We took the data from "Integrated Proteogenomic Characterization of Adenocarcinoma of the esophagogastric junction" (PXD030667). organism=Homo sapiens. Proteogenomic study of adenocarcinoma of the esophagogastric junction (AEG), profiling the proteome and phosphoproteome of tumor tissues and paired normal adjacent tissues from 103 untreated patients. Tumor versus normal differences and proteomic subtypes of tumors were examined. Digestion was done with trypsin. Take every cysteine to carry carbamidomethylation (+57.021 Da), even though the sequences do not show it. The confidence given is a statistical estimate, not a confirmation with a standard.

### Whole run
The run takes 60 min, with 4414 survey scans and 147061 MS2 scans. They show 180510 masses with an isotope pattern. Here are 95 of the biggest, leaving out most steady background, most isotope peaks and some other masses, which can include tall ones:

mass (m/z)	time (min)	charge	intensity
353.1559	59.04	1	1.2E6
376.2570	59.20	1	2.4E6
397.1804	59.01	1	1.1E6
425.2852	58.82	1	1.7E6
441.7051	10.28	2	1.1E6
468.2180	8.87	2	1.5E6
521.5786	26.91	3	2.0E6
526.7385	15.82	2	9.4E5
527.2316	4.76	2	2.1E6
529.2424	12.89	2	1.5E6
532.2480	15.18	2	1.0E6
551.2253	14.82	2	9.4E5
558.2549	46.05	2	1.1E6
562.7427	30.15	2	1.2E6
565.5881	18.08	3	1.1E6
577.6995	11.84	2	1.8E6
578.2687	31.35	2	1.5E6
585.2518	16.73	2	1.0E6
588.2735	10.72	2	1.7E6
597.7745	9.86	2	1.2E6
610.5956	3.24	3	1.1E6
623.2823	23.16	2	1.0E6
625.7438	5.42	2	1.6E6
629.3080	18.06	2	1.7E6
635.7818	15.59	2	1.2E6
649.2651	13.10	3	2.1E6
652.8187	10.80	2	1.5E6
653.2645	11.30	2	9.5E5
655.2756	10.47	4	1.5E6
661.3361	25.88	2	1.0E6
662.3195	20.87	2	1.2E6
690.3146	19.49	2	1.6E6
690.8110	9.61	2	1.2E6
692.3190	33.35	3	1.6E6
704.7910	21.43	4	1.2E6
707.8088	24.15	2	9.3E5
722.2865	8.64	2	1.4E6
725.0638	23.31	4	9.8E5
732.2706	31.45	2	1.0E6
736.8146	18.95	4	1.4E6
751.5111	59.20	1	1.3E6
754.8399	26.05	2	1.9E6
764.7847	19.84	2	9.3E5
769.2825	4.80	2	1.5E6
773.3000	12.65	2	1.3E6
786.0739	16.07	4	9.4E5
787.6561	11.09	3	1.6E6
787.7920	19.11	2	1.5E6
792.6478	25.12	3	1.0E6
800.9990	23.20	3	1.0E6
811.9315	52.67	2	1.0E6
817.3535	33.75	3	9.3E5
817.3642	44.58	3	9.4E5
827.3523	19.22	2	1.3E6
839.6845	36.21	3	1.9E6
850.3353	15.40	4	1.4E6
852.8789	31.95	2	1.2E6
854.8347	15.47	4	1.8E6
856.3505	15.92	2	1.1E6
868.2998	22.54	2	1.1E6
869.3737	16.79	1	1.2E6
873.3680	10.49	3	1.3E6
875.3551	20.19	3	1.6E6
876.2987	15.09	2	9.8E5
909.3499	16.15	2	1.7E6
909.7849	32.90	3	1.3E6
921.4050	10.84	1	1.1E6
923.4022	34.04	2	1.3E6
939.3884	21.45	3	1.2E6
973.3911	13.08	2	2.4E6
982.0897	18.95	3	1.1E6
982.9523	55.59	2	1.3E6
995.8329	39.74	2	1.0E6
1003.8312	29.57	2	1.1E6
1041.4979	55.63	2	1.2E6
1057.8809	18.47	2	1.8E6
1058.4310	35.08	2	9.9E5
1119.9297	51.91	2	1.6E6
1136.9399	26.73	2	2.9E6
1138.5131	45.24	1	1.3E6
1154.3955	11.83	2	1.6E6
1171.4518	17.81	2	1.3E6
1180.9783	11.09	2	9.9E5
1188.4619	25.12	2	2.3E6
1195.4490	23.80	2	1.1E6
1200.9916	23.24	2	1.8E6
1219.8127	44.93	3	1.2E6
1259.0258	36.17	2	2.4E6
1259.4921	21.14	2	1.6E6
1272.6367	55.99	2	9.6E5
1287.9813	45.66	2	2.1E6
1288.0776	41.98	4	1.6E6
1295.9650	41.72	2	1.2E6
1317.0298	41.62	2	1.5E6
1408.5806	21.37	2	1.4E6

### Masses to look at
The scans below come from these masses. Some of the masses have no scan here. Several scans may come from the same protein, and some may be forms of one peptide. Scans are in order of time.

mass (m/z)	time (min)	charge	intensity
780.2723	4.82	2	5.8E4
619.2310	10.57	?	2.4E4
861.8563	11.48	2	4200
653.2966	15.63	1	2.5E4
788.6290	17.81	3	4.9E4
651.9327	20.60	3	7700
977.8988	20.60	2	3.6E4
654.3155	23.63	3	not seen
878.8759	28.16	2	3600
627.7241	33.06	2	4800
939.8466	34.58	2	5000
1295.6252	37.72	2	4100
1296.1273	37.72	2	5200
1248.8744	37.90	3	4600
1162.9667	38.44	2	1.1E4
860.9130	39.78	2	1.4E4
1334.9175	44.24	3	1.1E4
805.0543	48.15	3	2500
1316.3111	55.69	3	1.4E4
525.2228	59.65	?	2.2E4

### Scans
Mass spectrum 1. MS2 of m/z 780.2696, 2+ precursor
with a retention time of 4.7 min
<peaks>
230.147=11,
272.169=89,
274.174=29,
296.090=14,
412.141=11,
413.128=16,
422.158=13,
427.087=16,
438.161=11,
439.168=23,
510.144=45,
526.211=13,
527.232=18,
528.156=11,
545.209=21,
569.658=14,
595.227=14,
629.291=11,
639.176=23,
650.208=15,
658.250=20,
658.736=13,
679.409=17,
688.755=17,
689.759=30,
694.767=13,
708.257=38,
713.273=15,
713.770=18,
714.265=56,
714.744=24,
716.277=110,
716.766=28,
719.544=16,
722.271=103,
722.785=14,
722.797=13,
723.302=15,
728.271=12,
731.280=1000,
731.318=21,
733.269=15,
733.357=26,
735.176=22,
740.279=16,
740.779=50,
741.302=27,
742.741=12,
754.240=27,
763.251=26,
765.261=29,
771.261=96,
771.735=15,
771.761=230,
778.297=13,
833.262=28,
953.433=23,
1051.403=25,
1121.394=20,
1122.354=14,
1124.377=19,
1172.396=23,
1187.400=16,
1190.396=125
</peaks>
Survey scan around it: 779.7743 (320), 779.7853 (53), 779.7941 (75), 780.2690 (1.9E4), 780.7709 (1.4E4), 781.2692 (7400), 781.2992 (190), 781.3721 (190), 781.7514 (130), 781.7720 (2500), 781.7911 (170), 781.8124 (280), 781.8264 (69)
Ions assigned: 272.169 = y2 +PR; 439.168 = y3 +S(ph); 526.211 = y4 +S; 1121.394 = b11; 595.227 = y5-H2O; 527.232 = y10-H3PO4++; 1190.396 = b12-H3PO4; 731.280 = p-H3PO4++; 771.261 = p-H2O++; 771.761 = p-NH3++
Match: GS(ph)PSSYNSSSSS(ph)PR
Reliability: speculative
Close rivals: GSPS(ph)SYNSSSSS(ph)PR [speculative]; GSPSS(ph)YNSSSSS(ph)PR [speculative]
From: Epsin-3 (EPN3, Q9H201), if the peptide is right

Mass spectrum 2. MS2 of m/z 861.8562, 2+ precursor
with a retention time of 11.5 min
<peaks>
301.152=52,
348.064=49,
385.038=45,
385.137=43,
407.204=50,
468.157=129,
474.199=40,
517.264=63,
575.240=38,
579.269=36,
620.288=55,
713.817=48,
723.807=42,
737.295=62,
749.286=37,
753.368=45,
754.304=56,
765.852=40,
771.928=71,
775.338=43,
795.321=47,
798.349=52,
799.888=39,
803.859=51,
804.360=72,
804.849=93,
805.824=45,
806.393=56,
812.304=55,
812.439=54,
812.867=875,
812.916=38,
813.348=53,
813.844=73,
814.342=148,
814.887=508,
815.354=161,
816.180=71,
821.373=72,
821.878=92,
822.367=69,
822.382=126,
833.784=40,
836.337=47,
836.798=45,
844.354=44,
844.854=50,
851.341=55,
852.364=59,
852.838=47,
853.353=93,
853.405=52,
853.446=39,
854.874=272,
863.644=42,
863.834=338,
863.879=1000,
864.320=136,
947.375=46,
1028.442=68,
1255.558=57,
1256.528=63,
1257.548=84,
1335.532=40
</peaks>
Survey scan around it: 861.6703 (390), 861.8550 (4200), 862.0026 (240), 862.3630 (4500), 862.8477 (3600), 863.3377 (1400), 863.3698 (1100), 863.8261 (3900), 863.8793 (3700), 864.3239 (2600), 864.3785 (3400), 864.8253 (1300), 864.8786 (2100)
Ions assigned: 620.288 = y6; 821.373 = y8 +NS; 1255.558 = y12; 468.157 = b4; 804.360 = b8-H3PO4; 812.867 = p-H3PO4++; 852.838 = p-H2O++; 853.353 = p-NH3++
Match: SRGS(ph)PSSYNSSSSSPR
Reliability: speculative
Close rivals: S(ph)RGSPSSYNSSSSSPR [speculative]
From: Epsin-3 (EPN3, Q9H201), if the peptide is right

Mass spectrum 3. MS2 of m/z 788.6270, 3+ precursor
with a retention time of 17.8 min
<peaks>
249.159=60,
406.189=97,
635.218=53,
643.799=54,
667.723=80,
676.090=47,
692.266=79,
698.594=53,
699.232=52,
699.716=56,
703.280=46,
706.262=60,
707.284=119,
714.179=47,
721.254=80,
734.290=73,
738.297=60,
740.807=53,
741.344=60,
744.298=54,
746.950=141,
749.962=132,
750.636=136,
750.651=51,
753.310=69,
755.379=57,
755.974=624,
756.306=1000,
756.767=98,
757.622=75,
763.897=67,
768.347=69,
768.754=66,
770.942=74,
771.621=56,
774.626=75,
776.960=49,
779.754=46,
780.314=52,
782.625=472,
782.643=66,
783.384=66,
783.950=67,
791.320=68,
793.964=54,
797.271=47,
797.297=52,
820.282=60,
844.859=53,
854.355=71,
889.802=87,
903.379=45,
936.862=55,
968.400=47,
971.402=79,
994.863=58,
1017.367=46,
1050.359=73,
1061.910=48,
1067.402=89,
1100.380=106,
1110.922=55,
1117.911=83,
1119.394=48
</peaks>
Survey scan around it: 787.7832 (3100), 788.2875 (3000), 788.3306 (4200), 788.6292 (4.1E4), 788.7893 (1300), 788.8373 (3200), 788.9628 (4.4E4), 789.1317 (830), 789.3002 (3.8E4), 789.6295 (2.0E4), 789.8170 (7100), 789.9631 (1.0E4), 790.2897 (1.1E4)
Ions assigned: none
Match: unknown

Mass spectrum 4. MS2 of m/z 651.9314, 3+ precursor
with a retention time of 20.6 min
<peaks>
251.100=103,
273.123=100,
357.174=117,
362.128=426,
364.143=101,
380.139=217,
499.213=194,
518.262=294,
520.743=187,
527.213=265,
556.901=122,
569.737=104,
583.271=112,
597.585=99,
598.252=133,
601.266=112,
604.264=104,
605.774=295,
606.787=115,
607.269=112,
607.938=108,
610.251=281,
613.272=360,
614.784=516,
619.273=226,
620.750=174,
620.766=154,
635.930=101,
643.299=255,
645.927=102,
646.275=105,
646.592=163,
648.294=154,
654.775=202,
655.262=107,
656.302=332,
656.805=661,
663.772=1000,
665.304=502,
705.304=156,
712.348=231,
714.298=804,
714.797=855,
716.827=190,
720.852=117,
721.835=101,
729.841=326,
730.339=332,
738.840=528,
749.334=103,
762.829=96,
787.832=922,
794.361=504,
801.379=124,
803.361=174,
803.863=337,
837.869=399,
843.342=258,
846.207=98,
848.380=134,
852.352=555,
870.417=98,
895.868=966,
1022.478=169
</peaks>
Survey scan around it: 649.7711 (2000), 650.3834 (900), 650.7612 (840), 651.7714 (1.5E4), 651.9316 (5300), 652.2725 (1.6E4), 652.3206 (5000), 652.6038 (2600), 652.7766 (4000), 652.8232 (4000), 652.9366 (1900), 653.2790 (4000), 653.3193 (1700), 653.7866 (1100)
Ions assigned: 518.262 = y4; 712.348 = y6 +GH; 870.417 = y8 +GT; 569.737 = y10++ +TS(ph); 663.772 = y12++ +ST; 714.298 = y13++ +T; 787.832 = y14++ +F; 852.352 = y15++ +E; 895.868 = y16++ +S; 597.585 = y16+++; 251.100 = b2 +YS; 380.139 = b3 +E; 527.213 = b4 +F; 520.743 = y10-H3PO4++; 614.784 = y12-H3PO4++; 654.775 = y12-H2O++; 655.262 = y12-NH3++; 665.304 = y13-H3PO4++; 738.840 = y14-H3PO4++; 803.361 = y15-H3PO4++; 843.342 = y15-H2O++; 610.251 = b5-H2O; 619.273 = p-H3PO4+++; 645.927 = p-H2O+++; 714.797 = y13++ isotope
Match: YSEFTSTTS(ph)GTGHNQTR
Reliability: tentative
Close rivals: YSEFTSTT(ph)SGTGHNQTR [speculative]
From: Adhesion G protein-coupled receptor E5 (ADGRE5, P48960)

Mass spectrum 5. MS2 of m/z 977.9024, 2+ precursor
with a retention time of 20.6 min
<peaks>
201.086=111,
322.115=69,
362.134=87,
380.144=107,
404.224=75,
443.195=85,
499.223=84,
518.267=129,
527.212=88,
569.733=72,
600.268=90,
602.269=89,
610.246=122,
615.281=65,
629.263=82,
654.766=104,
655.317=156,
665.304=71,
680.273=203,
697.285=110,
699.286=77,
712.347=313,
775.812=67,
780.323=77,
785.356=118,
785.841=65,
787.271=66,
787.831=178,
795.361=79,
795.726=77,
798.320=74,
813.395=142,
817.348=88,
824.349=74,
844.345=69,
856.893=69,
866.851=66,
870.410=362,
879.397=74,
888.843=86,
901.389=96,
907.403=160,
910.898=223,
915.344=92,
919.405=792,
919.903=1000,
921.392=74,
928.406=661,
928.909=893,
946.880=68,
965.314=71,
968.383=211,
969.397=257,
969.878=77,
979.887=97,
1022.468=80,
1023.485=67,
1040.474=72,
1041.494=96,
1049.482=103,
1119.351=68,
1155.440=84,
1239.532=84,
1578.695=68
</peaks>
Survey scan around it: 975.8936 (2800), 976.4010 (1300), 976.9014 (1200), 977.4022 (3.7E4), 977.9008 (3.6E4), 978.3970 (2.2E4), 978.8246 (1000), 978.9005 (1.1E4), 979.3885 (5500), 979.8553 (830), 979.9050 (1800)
Ions assigned: 404.224 = y3 +QTR; 518.267 = y4 +N; 712.347 = y6 +GH; 813.395 = y7 +T; 870.410 = y8 +G; 569.733 = y10++ +TS(ph); 787.831 = y14++; 380.144 = b3 +YSE; 527.212 = b4 +F; 654.766 = y12-H2O++; 665.304 = y13-H3PO4++; 362.134 = b3-H2O; 610.246 = b5-H2O; 697.285 = b6-H2O; 928.406 = p-H3PO4++; 928.909 = p-H3PO4++ isotope
Match: YSEFTSTTS(ph)GTGHNQTR at M+1
Reliability: fair
Close rivals: YSEFTSTT(ph)SGTGHNQTR at M+1 [speculative]
From: Adhesion G protein-coupled receptor E5 (ADGRE5, P48960)

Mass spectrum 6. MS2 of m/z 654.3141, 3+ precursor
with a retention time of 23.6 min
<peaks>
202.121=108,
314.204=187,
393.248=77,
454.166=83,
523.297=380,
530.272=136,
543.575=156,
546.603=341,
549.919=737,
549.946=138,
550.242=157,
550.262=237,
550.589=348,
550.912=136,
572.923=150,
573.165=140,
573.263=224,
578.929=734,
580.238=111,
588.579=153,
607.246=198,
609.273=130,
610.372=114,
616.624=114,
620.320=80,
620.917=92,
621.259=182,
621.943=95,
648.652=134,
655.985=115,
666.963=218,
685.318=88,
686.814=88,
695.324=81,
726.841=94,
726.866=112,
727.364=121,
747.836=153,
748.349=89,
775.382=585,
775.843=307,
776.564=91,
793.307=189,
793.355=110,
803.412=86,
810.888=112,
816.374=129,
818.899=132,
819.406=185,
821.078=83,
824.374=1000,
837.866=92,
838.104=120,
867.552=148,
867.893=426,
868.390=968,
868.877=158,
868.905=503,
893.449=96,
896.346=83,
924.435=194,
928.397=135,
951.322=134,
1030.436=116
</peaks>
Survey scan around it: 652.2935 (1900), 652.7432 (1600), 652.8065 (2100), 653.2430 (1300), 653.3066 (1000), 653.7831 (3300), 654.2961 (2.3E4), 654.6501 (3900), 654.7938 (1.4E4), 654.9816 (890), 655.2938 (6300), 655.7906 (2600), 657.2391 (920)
Ions assigned: 523.297 = y5; 620.320 = y12++; 775.843 = y15++ +GSS(ph); 824.374 = y16++ +P; 549.919 = y16+++; 867.893 = y17++ +S; 578.929 = y17+++; 924.435 = y18++ +I; 616.624 = y18+++; 314.204 = b3 +IIS; 695.324 = y13-NH3++; 726.866 = y15-H3PO4++; 775.382 = y16-H3PO4++; 818.899 = y17-H3PO4++; 393.248 = b4-H2O; 648.652 = p-NH3+++; 727.364 = y15-H3PO4++ isotope; 819.406 = y17-H3PO4++ isotope
Match: IISPGSS(ph)TPSSTRSPPPGR
Reliability: tentative
Close rivals: IISPGSSTPSSTRS(ph)PPPGR [speculative]; IISPGS(ph)STPSSTRSPPPGR [speculative]
From: Regulation of nuclear pre-mRNA domain-containing protein 2 (RPRD2, Q5VT52), if the peptide is right

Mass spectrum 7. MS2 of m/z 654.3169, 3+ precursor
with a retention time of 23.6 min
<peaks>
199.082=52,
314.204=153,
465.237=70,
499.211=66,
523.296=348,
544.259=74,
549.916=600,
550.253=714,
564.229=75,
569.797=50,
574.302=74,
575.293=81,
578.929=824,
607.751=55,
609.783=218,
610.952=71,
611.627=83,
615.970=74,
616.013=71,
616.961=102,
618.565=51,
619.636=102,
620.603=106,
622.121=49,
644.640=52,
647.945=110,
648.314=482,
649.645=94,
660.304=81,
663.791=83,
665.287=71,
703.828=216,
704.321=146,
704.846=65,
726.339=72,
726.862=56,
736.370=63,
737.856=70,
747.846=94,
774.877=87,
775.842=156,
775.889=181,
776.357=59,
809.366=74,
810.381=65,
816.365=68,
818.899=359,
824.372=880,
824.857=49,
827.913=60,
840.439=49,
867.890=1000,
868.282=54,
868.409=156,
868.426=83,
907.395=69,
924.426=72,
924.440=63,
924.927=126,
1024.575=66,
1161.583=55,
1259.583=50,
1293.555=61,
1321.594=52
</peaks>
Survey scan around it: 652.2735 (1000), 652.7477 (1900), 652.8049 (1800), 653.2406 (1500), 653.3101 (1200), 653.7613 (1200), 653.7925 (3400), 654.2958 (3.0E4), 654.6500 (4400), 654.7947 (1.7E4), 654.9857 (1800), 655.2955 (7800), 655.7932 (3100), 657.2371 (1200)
Ions assigned: 523.296 = y5; 609.783 = y11++; 660.304 = y12++ +T; 703.828 = y13++ +S; 775.842 = y15++ +GS; 824.372 = y16++ +P; 549.916 = y16+++; 867.890 = y17++ +S; 578.929 = y17+++; 924.440 = y18++ +I; 314.204 = b3 +IIS; 840.439 = b9; 726.862 = y15-H3PO4++; 818.899 = y17-H3PO4++; 648.314 = p-H2O+++; 550.253 = y16+++ isotope
Match: IISPGSSTPSSTRS(ph)PPPGR
Reliability: tentative
Close rivals: IISPGSSTPS(ph)STRSPPPGR [speculative]; IISPGSSTPSS(ph)TRSPPPGR [speculative]; IISPGSSTPSST(ph)RSPPPGR [speculative]
From: Regulation of nuclear pre-mRNA domain-containing protein 2 (RPRD2, Q5VT52)

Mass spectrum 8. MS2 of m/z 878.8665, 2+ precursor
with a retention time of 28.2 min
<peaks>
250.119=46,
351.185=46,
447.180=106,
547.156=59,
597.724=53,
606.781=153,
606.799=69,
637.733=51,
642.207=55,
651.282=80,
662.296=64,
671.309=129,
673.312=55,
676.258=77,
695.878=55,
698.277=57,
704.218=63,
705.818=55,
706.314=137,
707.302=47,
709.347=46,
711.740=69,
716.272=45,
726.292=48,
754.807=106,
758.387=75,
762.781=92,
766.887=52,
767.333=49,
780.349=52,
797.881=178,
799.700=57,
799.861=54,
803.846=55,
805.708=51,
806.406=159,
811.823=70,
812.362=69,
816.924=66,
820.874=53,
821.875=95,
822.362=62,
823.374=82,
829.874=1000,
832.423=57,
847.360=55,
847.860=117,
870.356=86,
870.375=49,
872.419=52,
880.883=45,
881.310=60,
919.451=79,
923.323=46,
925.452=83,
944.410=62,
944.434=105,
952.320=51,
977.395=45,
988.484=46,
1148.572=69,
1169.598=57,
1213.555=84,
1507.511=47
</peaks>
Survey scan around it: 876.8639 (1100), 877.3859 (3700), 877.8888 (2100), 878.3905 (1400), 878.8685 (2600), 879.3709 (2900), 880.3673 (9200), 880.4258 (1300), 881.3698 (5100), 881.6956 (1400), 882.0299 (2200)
Ions assigned: 709.347 = y7; 806.406 = y8 +P; 606.781 = y12++; 671.309 = y13++ +E; 754.807 = y14++ +S(ph); 642.207 = b5; 925.452 = y9-H2O; 662.296 = y13-H2O++; 705.818 = y14-H3PO4++; 447.180 = b4-H3PO4; 716.272 = b7-H3PO4; 829.874 = p-H3PO4++; 870.356 = p-NH3++
Match: TFS(ph)EPGDHPGM(ox)LTSGK
Reliability: good
Close rivals: n/a
From: Uridine-cytidine kinase 1 (UCK1, Q9HA47)

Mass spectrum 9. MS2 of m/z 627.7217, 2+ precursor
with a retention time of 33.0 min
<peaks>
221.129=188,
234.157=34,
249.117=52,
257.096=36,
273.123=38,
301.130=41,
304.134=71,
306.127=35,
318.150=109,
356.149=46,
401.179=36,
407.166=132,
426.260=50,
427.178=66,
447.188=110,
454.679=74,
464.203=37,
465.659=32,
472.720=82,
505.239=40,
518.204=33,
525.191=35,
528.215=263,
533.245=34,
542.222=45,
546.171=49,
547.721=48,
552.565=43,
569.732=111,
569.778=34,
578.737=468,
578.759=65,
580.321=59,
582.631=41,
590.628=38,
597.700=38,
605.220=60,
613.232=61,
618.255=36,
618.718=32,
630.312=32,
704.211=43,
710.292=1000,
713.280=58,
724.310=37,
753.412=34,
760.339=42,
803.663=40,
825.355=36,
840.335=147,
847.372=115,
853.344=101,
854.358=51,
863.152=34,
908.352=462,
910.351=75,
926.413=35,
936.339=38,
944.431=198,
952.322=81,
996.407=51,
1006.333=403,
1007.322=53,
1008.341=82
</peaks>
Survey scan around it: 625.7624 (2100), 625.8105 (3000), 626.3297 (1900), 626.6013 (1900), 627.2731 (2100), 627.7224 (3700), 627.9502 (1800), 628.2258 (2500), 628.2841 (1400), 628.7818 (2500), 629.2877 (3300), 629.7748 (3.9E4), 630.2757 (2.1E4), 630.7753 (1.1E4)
Ions assigned: 304.134 = y3 +PGM; 613.232 = y6 +GDH; 710.292 = y7 +P; 1006.333 = y9 +S(ph)E; 908.352 = y9-H3PO4; 454.679 = y9-H3PO4++; 528.215 = y10-H3PO4++; 318.150 = b3-H3PO4; 447.188 = b4-H3PO4; 853.344 = b8-H3PO4; 427.178 = b8-H3PO4++; 221.129 = a2; 578.737 = p-H3PO4++; 618.718 = p-H2O++; 407.166 = int. PGDH
Match: TFS(ph)EPGDHPGM
Reliability: firm
Close rivals: n/a
From: Uridine-cytidine kinase 1 (UCK1, Q9HA47)

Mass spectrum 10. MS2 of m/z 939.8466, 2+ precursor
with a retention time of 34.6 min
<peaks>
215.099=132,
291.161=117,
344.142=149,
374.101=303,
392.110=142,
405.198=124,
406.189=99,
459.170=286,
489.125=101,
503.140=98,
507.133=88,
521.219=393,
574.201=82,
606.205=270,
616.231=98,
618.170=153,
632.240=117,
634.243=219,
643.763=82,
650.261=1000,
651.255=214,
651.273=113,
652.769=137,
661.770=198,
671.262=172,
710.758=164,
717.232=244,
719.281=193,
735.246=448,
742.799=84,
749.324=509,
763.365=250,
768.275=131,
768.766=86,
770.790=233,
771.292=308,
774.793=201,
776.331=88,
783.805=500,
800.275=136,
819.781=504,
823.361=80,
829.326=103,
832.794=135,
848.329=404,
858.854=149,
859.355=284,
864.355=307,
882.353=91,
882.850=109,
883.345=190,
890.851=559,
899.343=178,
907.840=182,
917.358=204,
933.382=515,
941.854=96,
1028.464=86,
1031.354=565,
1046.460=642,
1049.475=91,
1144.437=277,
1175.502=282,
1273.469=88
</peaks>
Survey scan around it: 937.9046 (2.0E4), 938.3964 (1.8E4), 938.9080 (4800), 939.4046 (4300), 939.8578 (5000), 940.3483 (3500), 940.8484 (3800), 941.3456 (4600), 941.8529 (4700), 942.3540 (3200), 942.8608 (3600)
Ions assigned: 291.161 = y3 +GSK; 406.189 = y4 +D; 521.219 = y5 +D; 650.261 = y6 +E; 749.324 = y7 +V; 864.355 = y8 +D; 1031.354 = y9 +S(ph); 1144.437 = y10 +L; 1273.469 = y11 +E; 710.758 = y12++ +M(ox); 768.275 = y13++ +D; 832.794 = y14++ +E; 215.099 = b2 +DV; 344.142 = b3 +E; 459.170 = b4 +D; 606.205 = b5 +M(ox); 735.246 = b6 +E; 848.329 = b7 +L; 632.240 = y6-H2O; 933.382 = y9-H3PO4; 1046.460 = y10-H3PO4; 1175.502 = y11-H3PO4; 661.770 = y12-H3PO4++; 719.281 = y13-H3PO4++; 783.805 = y14-H3PO4++; 717.232 = b6-H2O; 917.358 = b8-H3PO4; 890.851 = p-H3PO4++; 907.840 = p-CH4SO++; 374.101 = int. EDM(ox)-H2O; 392.110 = int. EDM(ox)
Match: DVEDM(ox)ELS(ph)DVEDDGSK
Reliability: firm
Close rivals: n/a
From: Regulation of nuclear pre-mRNA domain-containing protein 2 (RPRD2, Q5VT52)

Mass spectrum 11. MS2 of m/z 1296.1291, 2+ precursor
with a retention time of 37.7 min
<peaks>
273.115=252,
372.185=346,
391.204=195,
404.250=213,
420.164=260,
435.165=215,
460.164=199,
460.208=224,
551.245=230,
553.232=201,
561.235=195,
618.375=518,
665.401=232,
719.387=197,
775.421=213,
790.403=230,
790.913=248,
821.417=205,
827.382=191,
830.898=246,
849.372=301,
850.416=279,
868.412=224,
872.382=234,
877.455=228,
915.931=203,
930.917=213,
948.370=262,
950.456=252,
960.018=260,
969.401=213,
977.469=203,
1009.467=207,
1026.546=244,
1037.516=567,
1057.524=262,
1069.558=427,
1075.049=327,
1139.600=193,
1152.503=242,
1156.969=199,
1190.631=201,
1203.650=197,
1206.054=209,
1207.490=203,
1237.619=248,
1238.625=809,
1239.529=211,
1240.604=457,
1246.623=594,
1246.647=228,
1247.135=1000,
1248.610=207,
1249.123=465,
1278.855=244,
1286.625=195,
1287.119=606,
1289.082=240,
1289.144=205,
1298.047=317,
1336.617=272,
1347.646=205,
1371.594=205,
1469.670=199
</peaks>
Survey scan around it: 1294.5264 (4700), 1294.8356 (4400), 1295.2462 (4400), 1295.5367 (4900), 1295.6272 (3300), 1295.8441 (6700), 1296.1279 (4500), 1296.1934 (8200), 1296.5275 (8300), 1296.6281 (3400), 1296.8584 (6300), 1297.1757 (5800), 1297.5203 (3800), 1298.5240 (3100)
Ions assigned: none
Match: unidentified

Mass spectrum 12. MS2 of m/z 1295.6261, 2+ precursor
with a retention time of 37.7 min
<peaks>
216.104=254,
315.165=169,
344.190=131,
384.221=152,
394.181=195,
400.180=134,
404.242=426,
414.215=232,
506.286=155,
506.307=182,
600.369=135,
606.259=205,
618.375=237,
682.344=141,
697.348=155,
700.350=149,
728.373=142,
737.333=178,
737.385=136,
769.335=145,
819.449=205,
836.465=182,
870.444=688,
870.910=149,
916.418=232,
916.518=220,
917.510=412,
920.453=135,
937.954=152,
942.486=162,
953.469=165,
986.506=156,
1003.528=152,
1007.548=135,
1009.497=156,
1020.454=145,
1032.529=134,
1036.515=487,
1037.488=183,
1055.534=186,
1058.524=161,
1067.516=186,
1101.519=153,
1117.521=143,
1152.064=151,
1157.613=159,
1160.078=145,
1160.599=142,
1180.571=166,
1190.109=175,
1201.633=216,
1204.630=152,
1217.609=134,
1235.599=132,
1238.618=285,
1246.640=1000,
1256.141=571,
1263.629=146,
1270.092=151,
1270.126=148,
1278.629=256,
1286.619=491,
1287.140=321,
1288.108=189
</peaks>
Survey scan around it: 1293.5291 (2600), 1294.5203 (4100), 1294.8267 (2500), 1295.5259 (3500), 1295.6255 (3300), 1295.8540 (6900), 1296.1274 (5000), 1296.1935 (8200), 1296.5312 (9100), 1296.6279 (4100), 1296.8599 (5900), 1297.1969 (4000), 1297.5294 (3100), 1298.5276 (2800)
Ions assigned: 404.242 = y4; 618.375 = y6 +LT; 819.449 = y8 +SN; 916.518 = y9 +P; 1003.528 = y10 +S; 1201.633 = y12 +PT; 1238.618 = y25++; 870.444 = b9; 600.369 = y6-H2O; 986.506 = y10-NH3; 1009.497 = y20-NH3++; 1101.519 = y22-NH3++; 1036.515 = b11-H2O; 1037.488 = b11-NH3; 937.954 = b20-H3PO4++; 1246.640 = p-H3PO4++; 1286.619 = p-H2O++; 1287.140 = p-NH3++; 315.165 = int. SNL
Match: NTGVSPASRPSPGT(ph)PTSPSNLTSGLK
Reliability: tentative
Close rivals: NTGVSPASRPS(ph)PGTPTSPSNLTSGLK [tentative]
From: Regulation of nuclear pre-mRNA domain-containing protein 2 (RPRD2, Q5VT52)

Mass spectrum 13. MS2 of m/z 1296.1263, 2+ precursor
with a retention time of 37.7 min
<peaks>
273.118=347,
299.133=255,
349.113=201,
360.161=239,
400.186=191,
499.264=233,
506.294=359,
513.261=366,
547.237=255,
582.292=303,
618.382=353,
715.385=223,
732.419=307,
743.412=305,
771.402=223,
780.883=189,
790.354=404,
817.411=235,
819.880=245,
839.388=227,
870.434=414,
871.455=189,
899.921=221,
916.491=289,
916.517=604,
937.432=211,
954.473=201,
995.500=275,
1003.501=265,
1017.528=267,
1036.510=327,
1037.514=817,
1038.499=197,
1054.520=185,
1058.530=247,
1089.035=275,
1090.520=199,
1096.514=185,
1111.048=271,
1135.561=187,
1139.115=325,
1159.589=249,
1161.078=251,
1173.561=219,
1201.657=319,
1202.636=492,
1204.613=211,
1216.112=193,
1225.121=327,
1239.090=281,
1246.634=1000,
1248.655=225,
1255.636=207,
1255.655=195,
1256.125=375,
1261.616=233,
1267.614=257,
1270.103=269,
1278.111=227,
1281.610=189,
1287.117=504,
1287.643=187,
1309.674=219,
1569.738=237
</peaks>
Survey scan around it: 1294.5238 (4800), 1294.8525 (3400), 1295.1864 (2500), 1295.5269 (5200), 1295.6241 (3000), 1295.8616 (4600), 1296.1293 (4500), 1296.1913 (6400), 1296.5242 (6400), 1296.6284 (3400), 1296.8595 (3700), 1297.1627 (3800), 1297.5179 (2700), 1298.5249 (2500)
Ions assigned: 618.382 = y6; 732.419 = y7 +N; 916.517 = y9 +PS; 1281.610 = y12 +PTS(ph); 1159.589 = y23++; 273.118 = b3 +NTG; 870.434 = b9; 1054.520 = b11 +PS; 1309.674 = b14 +PGT; 715.385 = y7-NH3; 1017.528 = y21-H3PO4++; 1139.115 = y24-H3PO4++; 1036.510 = b11-H2O; 1037.514 = b11-NH3; 1246.634 = p-H3PO4++; 1287.117 = p-NH3++; 299.133 = int. PSN
Match: NTGVSPASRPSPGTPTS(ph)PSNLTSGLK at M+1
Reliability: tentative
Close rivals: NTGVSPASRPSPGT(ph)PTSPSNLTSGLK at M+1 [speculative]
From: Regulation of nuclear pre-mRNA domain-containing protein 2 (RPRD2, Q5VT52), if the peptide is right

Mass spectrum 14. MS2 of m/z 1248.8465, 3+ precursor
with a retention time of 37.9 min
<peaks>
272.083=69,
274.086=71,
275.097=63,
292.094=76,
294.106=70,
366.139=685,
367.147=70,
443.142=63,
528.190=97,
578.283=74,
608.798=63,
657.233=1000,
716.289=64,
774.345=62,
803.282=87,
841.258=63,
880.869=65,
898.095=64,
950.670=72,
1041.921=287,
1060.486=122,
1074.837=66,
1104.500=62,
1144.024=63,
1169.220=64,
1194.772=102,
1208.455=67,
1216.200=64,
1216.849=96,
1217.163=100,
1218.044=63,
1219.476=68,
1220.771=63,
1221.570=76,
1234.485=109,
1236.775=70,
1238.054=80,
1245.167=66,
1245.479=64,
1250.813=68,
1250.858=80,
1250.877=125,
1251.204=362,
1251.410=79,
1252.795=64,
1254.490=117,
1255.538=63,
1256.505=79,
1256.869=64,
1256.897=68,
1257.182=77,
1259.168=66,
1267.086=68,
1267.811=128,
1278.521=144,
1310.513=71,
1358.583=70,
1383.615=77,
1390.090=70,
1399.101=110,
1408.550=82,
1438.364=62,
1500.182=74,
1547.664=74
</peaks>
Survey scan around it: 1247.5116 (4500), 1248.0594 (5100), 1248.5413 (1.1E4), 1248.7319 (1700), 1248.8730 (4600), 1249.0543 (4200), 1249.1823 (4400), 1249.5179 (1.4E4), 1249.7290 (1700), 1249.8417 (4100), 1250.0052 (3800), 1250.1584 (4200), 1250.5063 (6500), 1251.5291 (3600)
Ions assigned: none
Match: no reliable match

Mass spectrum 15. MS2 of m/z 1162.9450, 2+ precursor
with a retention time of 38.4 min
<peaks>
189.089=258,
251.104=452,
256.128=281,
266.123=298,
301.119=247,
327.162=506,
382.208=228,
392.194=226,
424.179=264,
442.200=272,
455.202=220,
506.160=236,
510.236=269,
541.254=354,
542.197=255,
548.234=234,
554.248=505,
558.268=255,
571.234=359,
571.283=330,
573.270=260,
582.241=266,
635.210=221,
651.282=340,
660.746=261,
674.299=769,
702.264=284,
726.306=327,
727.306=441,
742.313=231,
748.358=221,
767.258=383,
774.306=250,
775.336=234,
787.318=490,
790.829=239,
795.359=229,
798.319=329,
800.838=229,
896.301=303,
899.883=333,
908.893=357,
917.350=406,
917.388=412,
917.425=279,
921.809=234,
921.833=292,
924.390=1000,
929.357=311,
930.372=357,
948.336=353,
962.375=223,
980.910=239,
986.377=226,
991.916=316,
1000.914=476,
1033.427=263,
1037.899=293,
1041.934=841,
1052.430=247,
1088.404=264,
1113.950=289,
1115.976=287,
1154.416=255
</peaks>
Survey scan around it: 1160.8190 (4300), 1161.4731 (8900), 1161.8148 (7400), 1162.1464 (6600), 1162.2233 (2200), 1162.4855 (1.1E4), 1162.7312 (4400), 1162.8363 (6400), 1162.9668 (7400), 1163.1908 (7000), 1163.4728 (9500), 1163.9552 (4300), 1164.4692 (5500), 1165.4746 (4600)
Ions assigned: 251.104 = y2 +TM; 726.306 = y7; 924.390 = y9 +PT; 767.258 = b7; 896.301 = b8 +E; 1037.899 = b19++; 991.916 = y18-NH3++; 1041.934 = y19-H3PO4++; 506.160 = b5-H2O; 554.248 = b6-H3PO4; 635.210 = b6-NH3; 798.319 = b8-H3PO4; 929.357 = b9-H3PO4; 921.833 = b17-H2O++; 1113.950 = p-H3PO4++; 1154.416 = p-NH3++; 571.234 = int. PTQDE
Match: SGT(ph)PTQDEMMDKPTSSSVDTM
Reliability: tentative
Close rivals: SGTPT(ph)QDEMMDKPTSSSVDTM [speculative]; S(ph)GTPTQDEMMDKPTSSSVDTM [speculative]
From: Regulation of nuclear pre-mRNA domain-containing protein 2 (RPRD2, Q5VT52)

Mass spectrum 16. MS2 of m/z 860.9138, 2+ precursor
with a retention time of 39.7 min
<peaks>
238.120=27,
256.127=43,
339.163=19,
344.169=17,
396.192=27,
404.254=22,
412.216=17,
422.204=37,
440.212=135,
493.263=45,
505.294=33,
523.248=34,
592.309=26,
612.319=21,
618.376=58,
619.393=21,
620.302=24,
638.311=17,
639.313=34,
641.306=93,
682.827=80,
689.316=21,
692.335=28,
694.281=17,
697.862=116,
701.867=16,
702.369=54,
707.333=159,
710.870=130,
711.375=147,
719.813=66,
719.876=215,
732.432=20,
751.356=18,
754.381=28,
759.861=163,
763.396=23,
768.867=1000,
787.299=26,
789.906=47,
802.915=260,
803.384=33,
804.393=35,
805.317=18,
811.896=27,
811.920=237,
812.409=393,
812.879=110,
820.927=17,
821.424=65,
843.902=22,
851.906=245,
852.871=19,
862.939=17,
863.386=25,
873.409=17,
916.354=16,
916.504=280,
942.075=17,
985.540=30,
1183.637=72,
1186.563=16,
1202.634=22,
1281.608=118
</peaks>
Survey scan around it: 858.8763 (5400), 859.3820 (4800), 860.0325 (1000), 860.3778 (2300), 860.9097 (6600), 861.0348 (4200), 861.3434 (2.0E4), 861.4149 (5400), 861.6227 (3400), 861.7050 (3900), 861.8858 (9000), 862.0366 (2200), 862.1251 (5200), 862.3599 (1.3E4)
Ions assigned: 404.254 = y4; 505.294 = y5 +T; 618.376 = y6 +L; 732.432 = y7 +N; 916.504 = y9 +PS; 1281.608 = y12 +PTS(ph); 641.306 = y12++; 768.867 = y15++ +PGT; 339.163 = b4; 440.212 = b5 +T; 638.311 = b7 +PT; 805.317 = b8 +S(ph); 985.540 = y10-H3PO4; 493.263 = y10-H3PO4++; 1183.637 = y12-H3PO4; 592.309 = y12-H3PO4++; 682.827 = y13-H2O++; 719.876 = y15-H3PO4++; 759.861 = y15-H2O++; 763.396 = y16-H3PO4++; 803.384 = y16-H2O++; 422.204 = b5-H2O; 620.302 = b7-H2O; 707.333 = b8-H3PO4; 787.299 = b8-H2O; 804.393 = b9-H3PO4; 412.216 = a5; 811.920 = p-H3PO4++; 851.906 = p-H2O++; 256.127 = int. PGT
Match: PSPGTPTS(ph)PSNLTSGLK
Reliability: firm
Close rivals: n/a
From: Regulation of nuclear pre-mRNA domain-containing protein 2 (RPRD2, Q5VT52)

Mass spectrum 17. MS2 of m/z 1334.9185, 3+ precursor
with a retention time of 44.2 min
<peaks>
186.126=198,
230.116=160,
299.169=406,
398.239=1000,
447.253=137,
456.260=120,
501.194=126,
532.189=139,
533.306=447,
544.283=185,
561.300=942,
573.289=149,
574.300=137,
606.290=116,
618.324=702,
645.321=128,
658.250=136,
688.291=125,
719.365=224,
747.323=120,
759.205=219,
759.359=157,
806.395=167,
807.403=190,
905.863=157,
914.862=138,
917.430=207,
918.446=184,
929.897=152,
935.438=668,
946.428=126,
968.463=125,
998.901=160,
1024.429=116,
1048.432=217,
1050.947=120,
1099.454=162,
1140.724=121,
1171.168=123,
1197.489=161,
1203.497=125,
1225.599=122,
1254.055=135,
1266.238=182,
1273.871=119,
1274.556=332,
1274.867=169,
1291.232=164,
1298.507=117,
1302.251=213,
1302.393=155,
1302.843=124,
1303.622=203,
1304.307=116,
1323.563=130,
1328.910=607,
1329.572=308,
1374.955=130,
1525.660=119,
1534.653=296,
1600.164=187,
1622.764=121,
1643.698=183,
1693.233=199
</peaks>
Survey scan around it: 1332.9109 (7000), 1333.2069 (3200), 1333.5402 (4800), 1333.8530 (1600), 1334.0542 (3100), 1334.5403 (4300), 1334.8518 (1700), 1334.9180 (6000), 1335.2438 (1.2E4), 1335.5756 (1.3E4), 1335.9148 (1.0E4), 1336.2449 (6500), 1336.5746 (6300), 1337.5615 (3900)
Ions assigned: none
Match: not identified

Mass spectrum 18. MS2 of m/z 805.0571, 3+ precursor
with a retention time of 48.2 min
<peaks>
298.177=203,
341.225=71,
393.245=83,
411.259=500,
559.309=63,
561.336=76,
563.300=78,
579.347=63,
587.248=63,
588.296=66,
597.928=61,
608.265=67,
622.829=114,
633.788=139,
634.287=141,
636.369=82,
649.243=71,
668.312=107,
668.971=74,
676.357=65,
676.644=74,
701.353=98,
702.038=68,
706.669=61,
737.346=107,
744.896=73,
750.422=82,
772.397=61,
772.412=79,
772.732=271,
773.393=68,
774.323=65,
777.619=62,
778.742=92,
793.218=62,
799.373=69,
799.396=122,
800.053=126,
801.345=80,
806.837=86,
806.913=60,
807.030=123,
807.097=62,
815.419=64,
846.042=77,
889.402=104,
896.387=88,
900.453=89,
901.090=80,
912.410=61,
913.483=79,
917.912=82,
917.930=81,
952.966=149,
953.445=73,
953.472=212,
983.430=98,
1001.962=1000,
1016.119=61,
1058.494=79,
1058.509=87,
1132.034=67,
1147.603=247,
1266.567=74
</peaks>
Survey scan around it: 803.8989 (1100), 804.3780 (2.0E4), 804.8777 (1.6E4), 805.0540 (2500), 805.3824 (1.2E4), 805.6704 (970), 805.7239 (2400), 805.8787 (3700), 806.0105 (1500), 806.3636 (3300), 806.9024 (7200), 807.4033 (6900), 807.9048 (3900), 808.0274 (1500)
Ions assigned: 912.410 = y7; 983.430 = y8 +A; 1266.567 = y10 +PW; 633.788 = y10++; 889.402 = y15++; 917.912 = y16++ +G; 953.445 = y17++ +A; 1001.962 = y18++ +P; 1058.509 = y19++ +L; 298.177 = b3 +TPV; 411.259 = b4 +L; 579.347 = b6 +PA; 636.369 = b7 +G; 1147.603 = b12; 701.353 = y6-H3PO4; 952.966 = y18-H3PO4++; 393.245 = b4-H2O; 561.336 = b6-H2O; 772.397 = p-H3PO4+++; 799.396 = p-NH3+++; 634.287 = y10++ isotope; 953.472 = y18-H3PO4++ isotope
Match: TPVLPAGPPTTDPWALNS(ph)PHHK
Reliability: good
Close rivals: n/a
From: Epsin-3 (EPN3, Q9H201)

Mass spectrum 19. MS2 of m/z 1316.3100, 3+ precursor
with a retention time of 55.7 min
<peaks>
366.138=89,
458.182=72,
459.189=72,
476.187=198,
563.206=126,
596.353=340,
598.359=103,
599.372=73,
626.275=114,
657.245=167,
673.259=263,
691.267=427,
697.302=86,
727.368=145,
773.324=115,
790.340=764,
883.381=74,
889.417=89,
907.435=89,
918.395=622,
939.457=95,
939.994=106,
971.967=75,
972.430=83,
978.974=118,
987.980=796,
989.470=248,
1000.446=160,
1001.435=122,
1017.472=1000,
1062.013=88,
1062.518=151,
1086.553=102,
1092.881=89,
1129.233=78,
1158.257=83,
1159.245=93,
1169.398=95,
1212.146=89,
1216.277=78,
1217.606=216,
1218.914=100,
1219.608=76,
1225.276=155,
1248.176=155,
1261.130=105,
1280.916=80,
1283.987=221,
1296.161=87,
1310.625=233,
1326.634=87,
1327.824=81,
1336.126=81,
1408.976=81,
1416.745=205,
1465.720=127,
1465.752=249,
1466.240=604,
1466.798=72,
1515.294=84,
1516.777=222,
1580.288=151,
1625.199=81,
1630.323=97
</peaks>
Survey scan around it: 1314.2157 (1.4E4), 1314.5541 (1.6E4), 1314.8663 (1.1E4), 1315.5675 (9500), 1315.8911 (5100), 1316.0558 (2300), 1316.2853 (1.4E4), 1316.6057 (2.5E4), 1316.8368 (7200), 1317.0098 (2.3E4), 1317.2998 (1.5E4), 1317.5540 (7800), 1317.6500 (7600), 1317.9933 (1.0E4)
Ions assigned: 596.353 = y6; 939.457 = y17++; 987.980 = y18++ +P; 1296.161 = y24++; 1465.720 = y27++ +PLE; 1515.294 = y28++ +V; 476.187 = b5; 563.206 = b6 +S; 691.267 = b7 +Q; 790.340 = b8 +V; 918.395 = b9 +Q; 1017.472 = b10 +V; 978.974 = y18-H2O++; 1416.745 = y27-H3PO4++; 673.259 = b7-H2O; 773.324 = b8-NH3; 1000.446 = b10-NH3; 989.470 = a10; 1310.625 = p-NH3+++
Match: GSMEASQVQVPLEASPITFPPPCAPERPPIS(ph)PVPGAR
Reliability: good
Close rivals: n/a
From: Isoform PML-2 of Protein PML (PML, P29590-8) (or a close relative)

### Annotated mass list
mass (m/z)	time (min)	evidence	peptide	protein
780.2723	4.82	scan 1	GS(ph)PSSYNSSSSS(ph)PR (only a guess)	EPN3, if the peptide is right
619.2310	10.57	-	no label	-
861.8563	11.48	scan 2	SRGS(ph)PSSYNSSSSSPR (only a guess)	EPN3, if the peptide is right
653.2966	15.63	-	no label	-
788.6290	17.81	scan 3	no label	-
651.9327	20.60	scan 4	YSEFTSTTS(ph)GTGHNQTR (site uncertain)	ADGRE5
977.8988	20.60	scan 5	YSEFTSTTS(ph)GTGHNQTR at M+1 (site uncertain)	ADGRE5
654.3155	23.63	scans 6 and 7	IISPGSSTPSSTRS(ph)PPPGR (site uncertain)	RPRD2
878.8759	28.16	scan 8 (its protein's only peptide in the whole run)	TFS(ph)EPGDHPGM(ox)LTSGK	UCK1 (rests on one peptide)
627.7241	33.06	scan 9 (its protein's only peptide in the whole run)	TFS(ph)EPGDHPGM	UCK1 (rests on one peptide)
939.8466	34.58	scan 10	DVEDM(ox)ELS(ph)DVEDDGSK	RPRD2
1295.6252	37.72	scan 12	NTGVSPASRPSPGT(ph)PTSPSNLTSGLK (site uncertain)	RPRD2
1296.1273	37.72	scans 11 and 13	NTGVSPASRPSPGTPTS(ph)PSNLTSGLK at M+1 (only a guess)	RPRD2, if the peptide is right
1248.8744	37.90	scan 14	no label	-
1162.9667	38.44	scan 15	SGT(ph)PTQDEMMDKPTSSSVDTM (site uncertain)	RPRD2
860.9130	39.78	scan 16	PSPGTPTS(ph)PSNLTSGLK	RPRD2
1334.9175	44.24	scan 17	no label	-
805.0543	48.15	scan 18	TPVLPAGPPTTDPWALNS(ph)PHHK	EPN3
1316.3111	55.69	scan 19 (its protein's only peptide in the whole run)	GSMEASQVQVPLEASPITFPPPCAPERPPIS(ph)PVPGAR	PML (or a close relative) (rests on one peptide)
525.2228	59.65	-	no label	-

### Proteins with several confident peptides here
- Scans 7, 10, 12, 15 and 16: 5 peptides of Regulation of nuclear pre-mRNA domain-containing protein 2 (RPRD2, Q5VT52). These scans cover residues 367-382, 469-494, 730-750 and 756-774 of its 1461 residues. Scans 6 and 13 may belong here too.
- Scans 8 and 9: 2 peptides of Uridine-cytidine kinase 1 (UCK1, Q9HA47). These scans cover residues 251-266 of its 277 residues.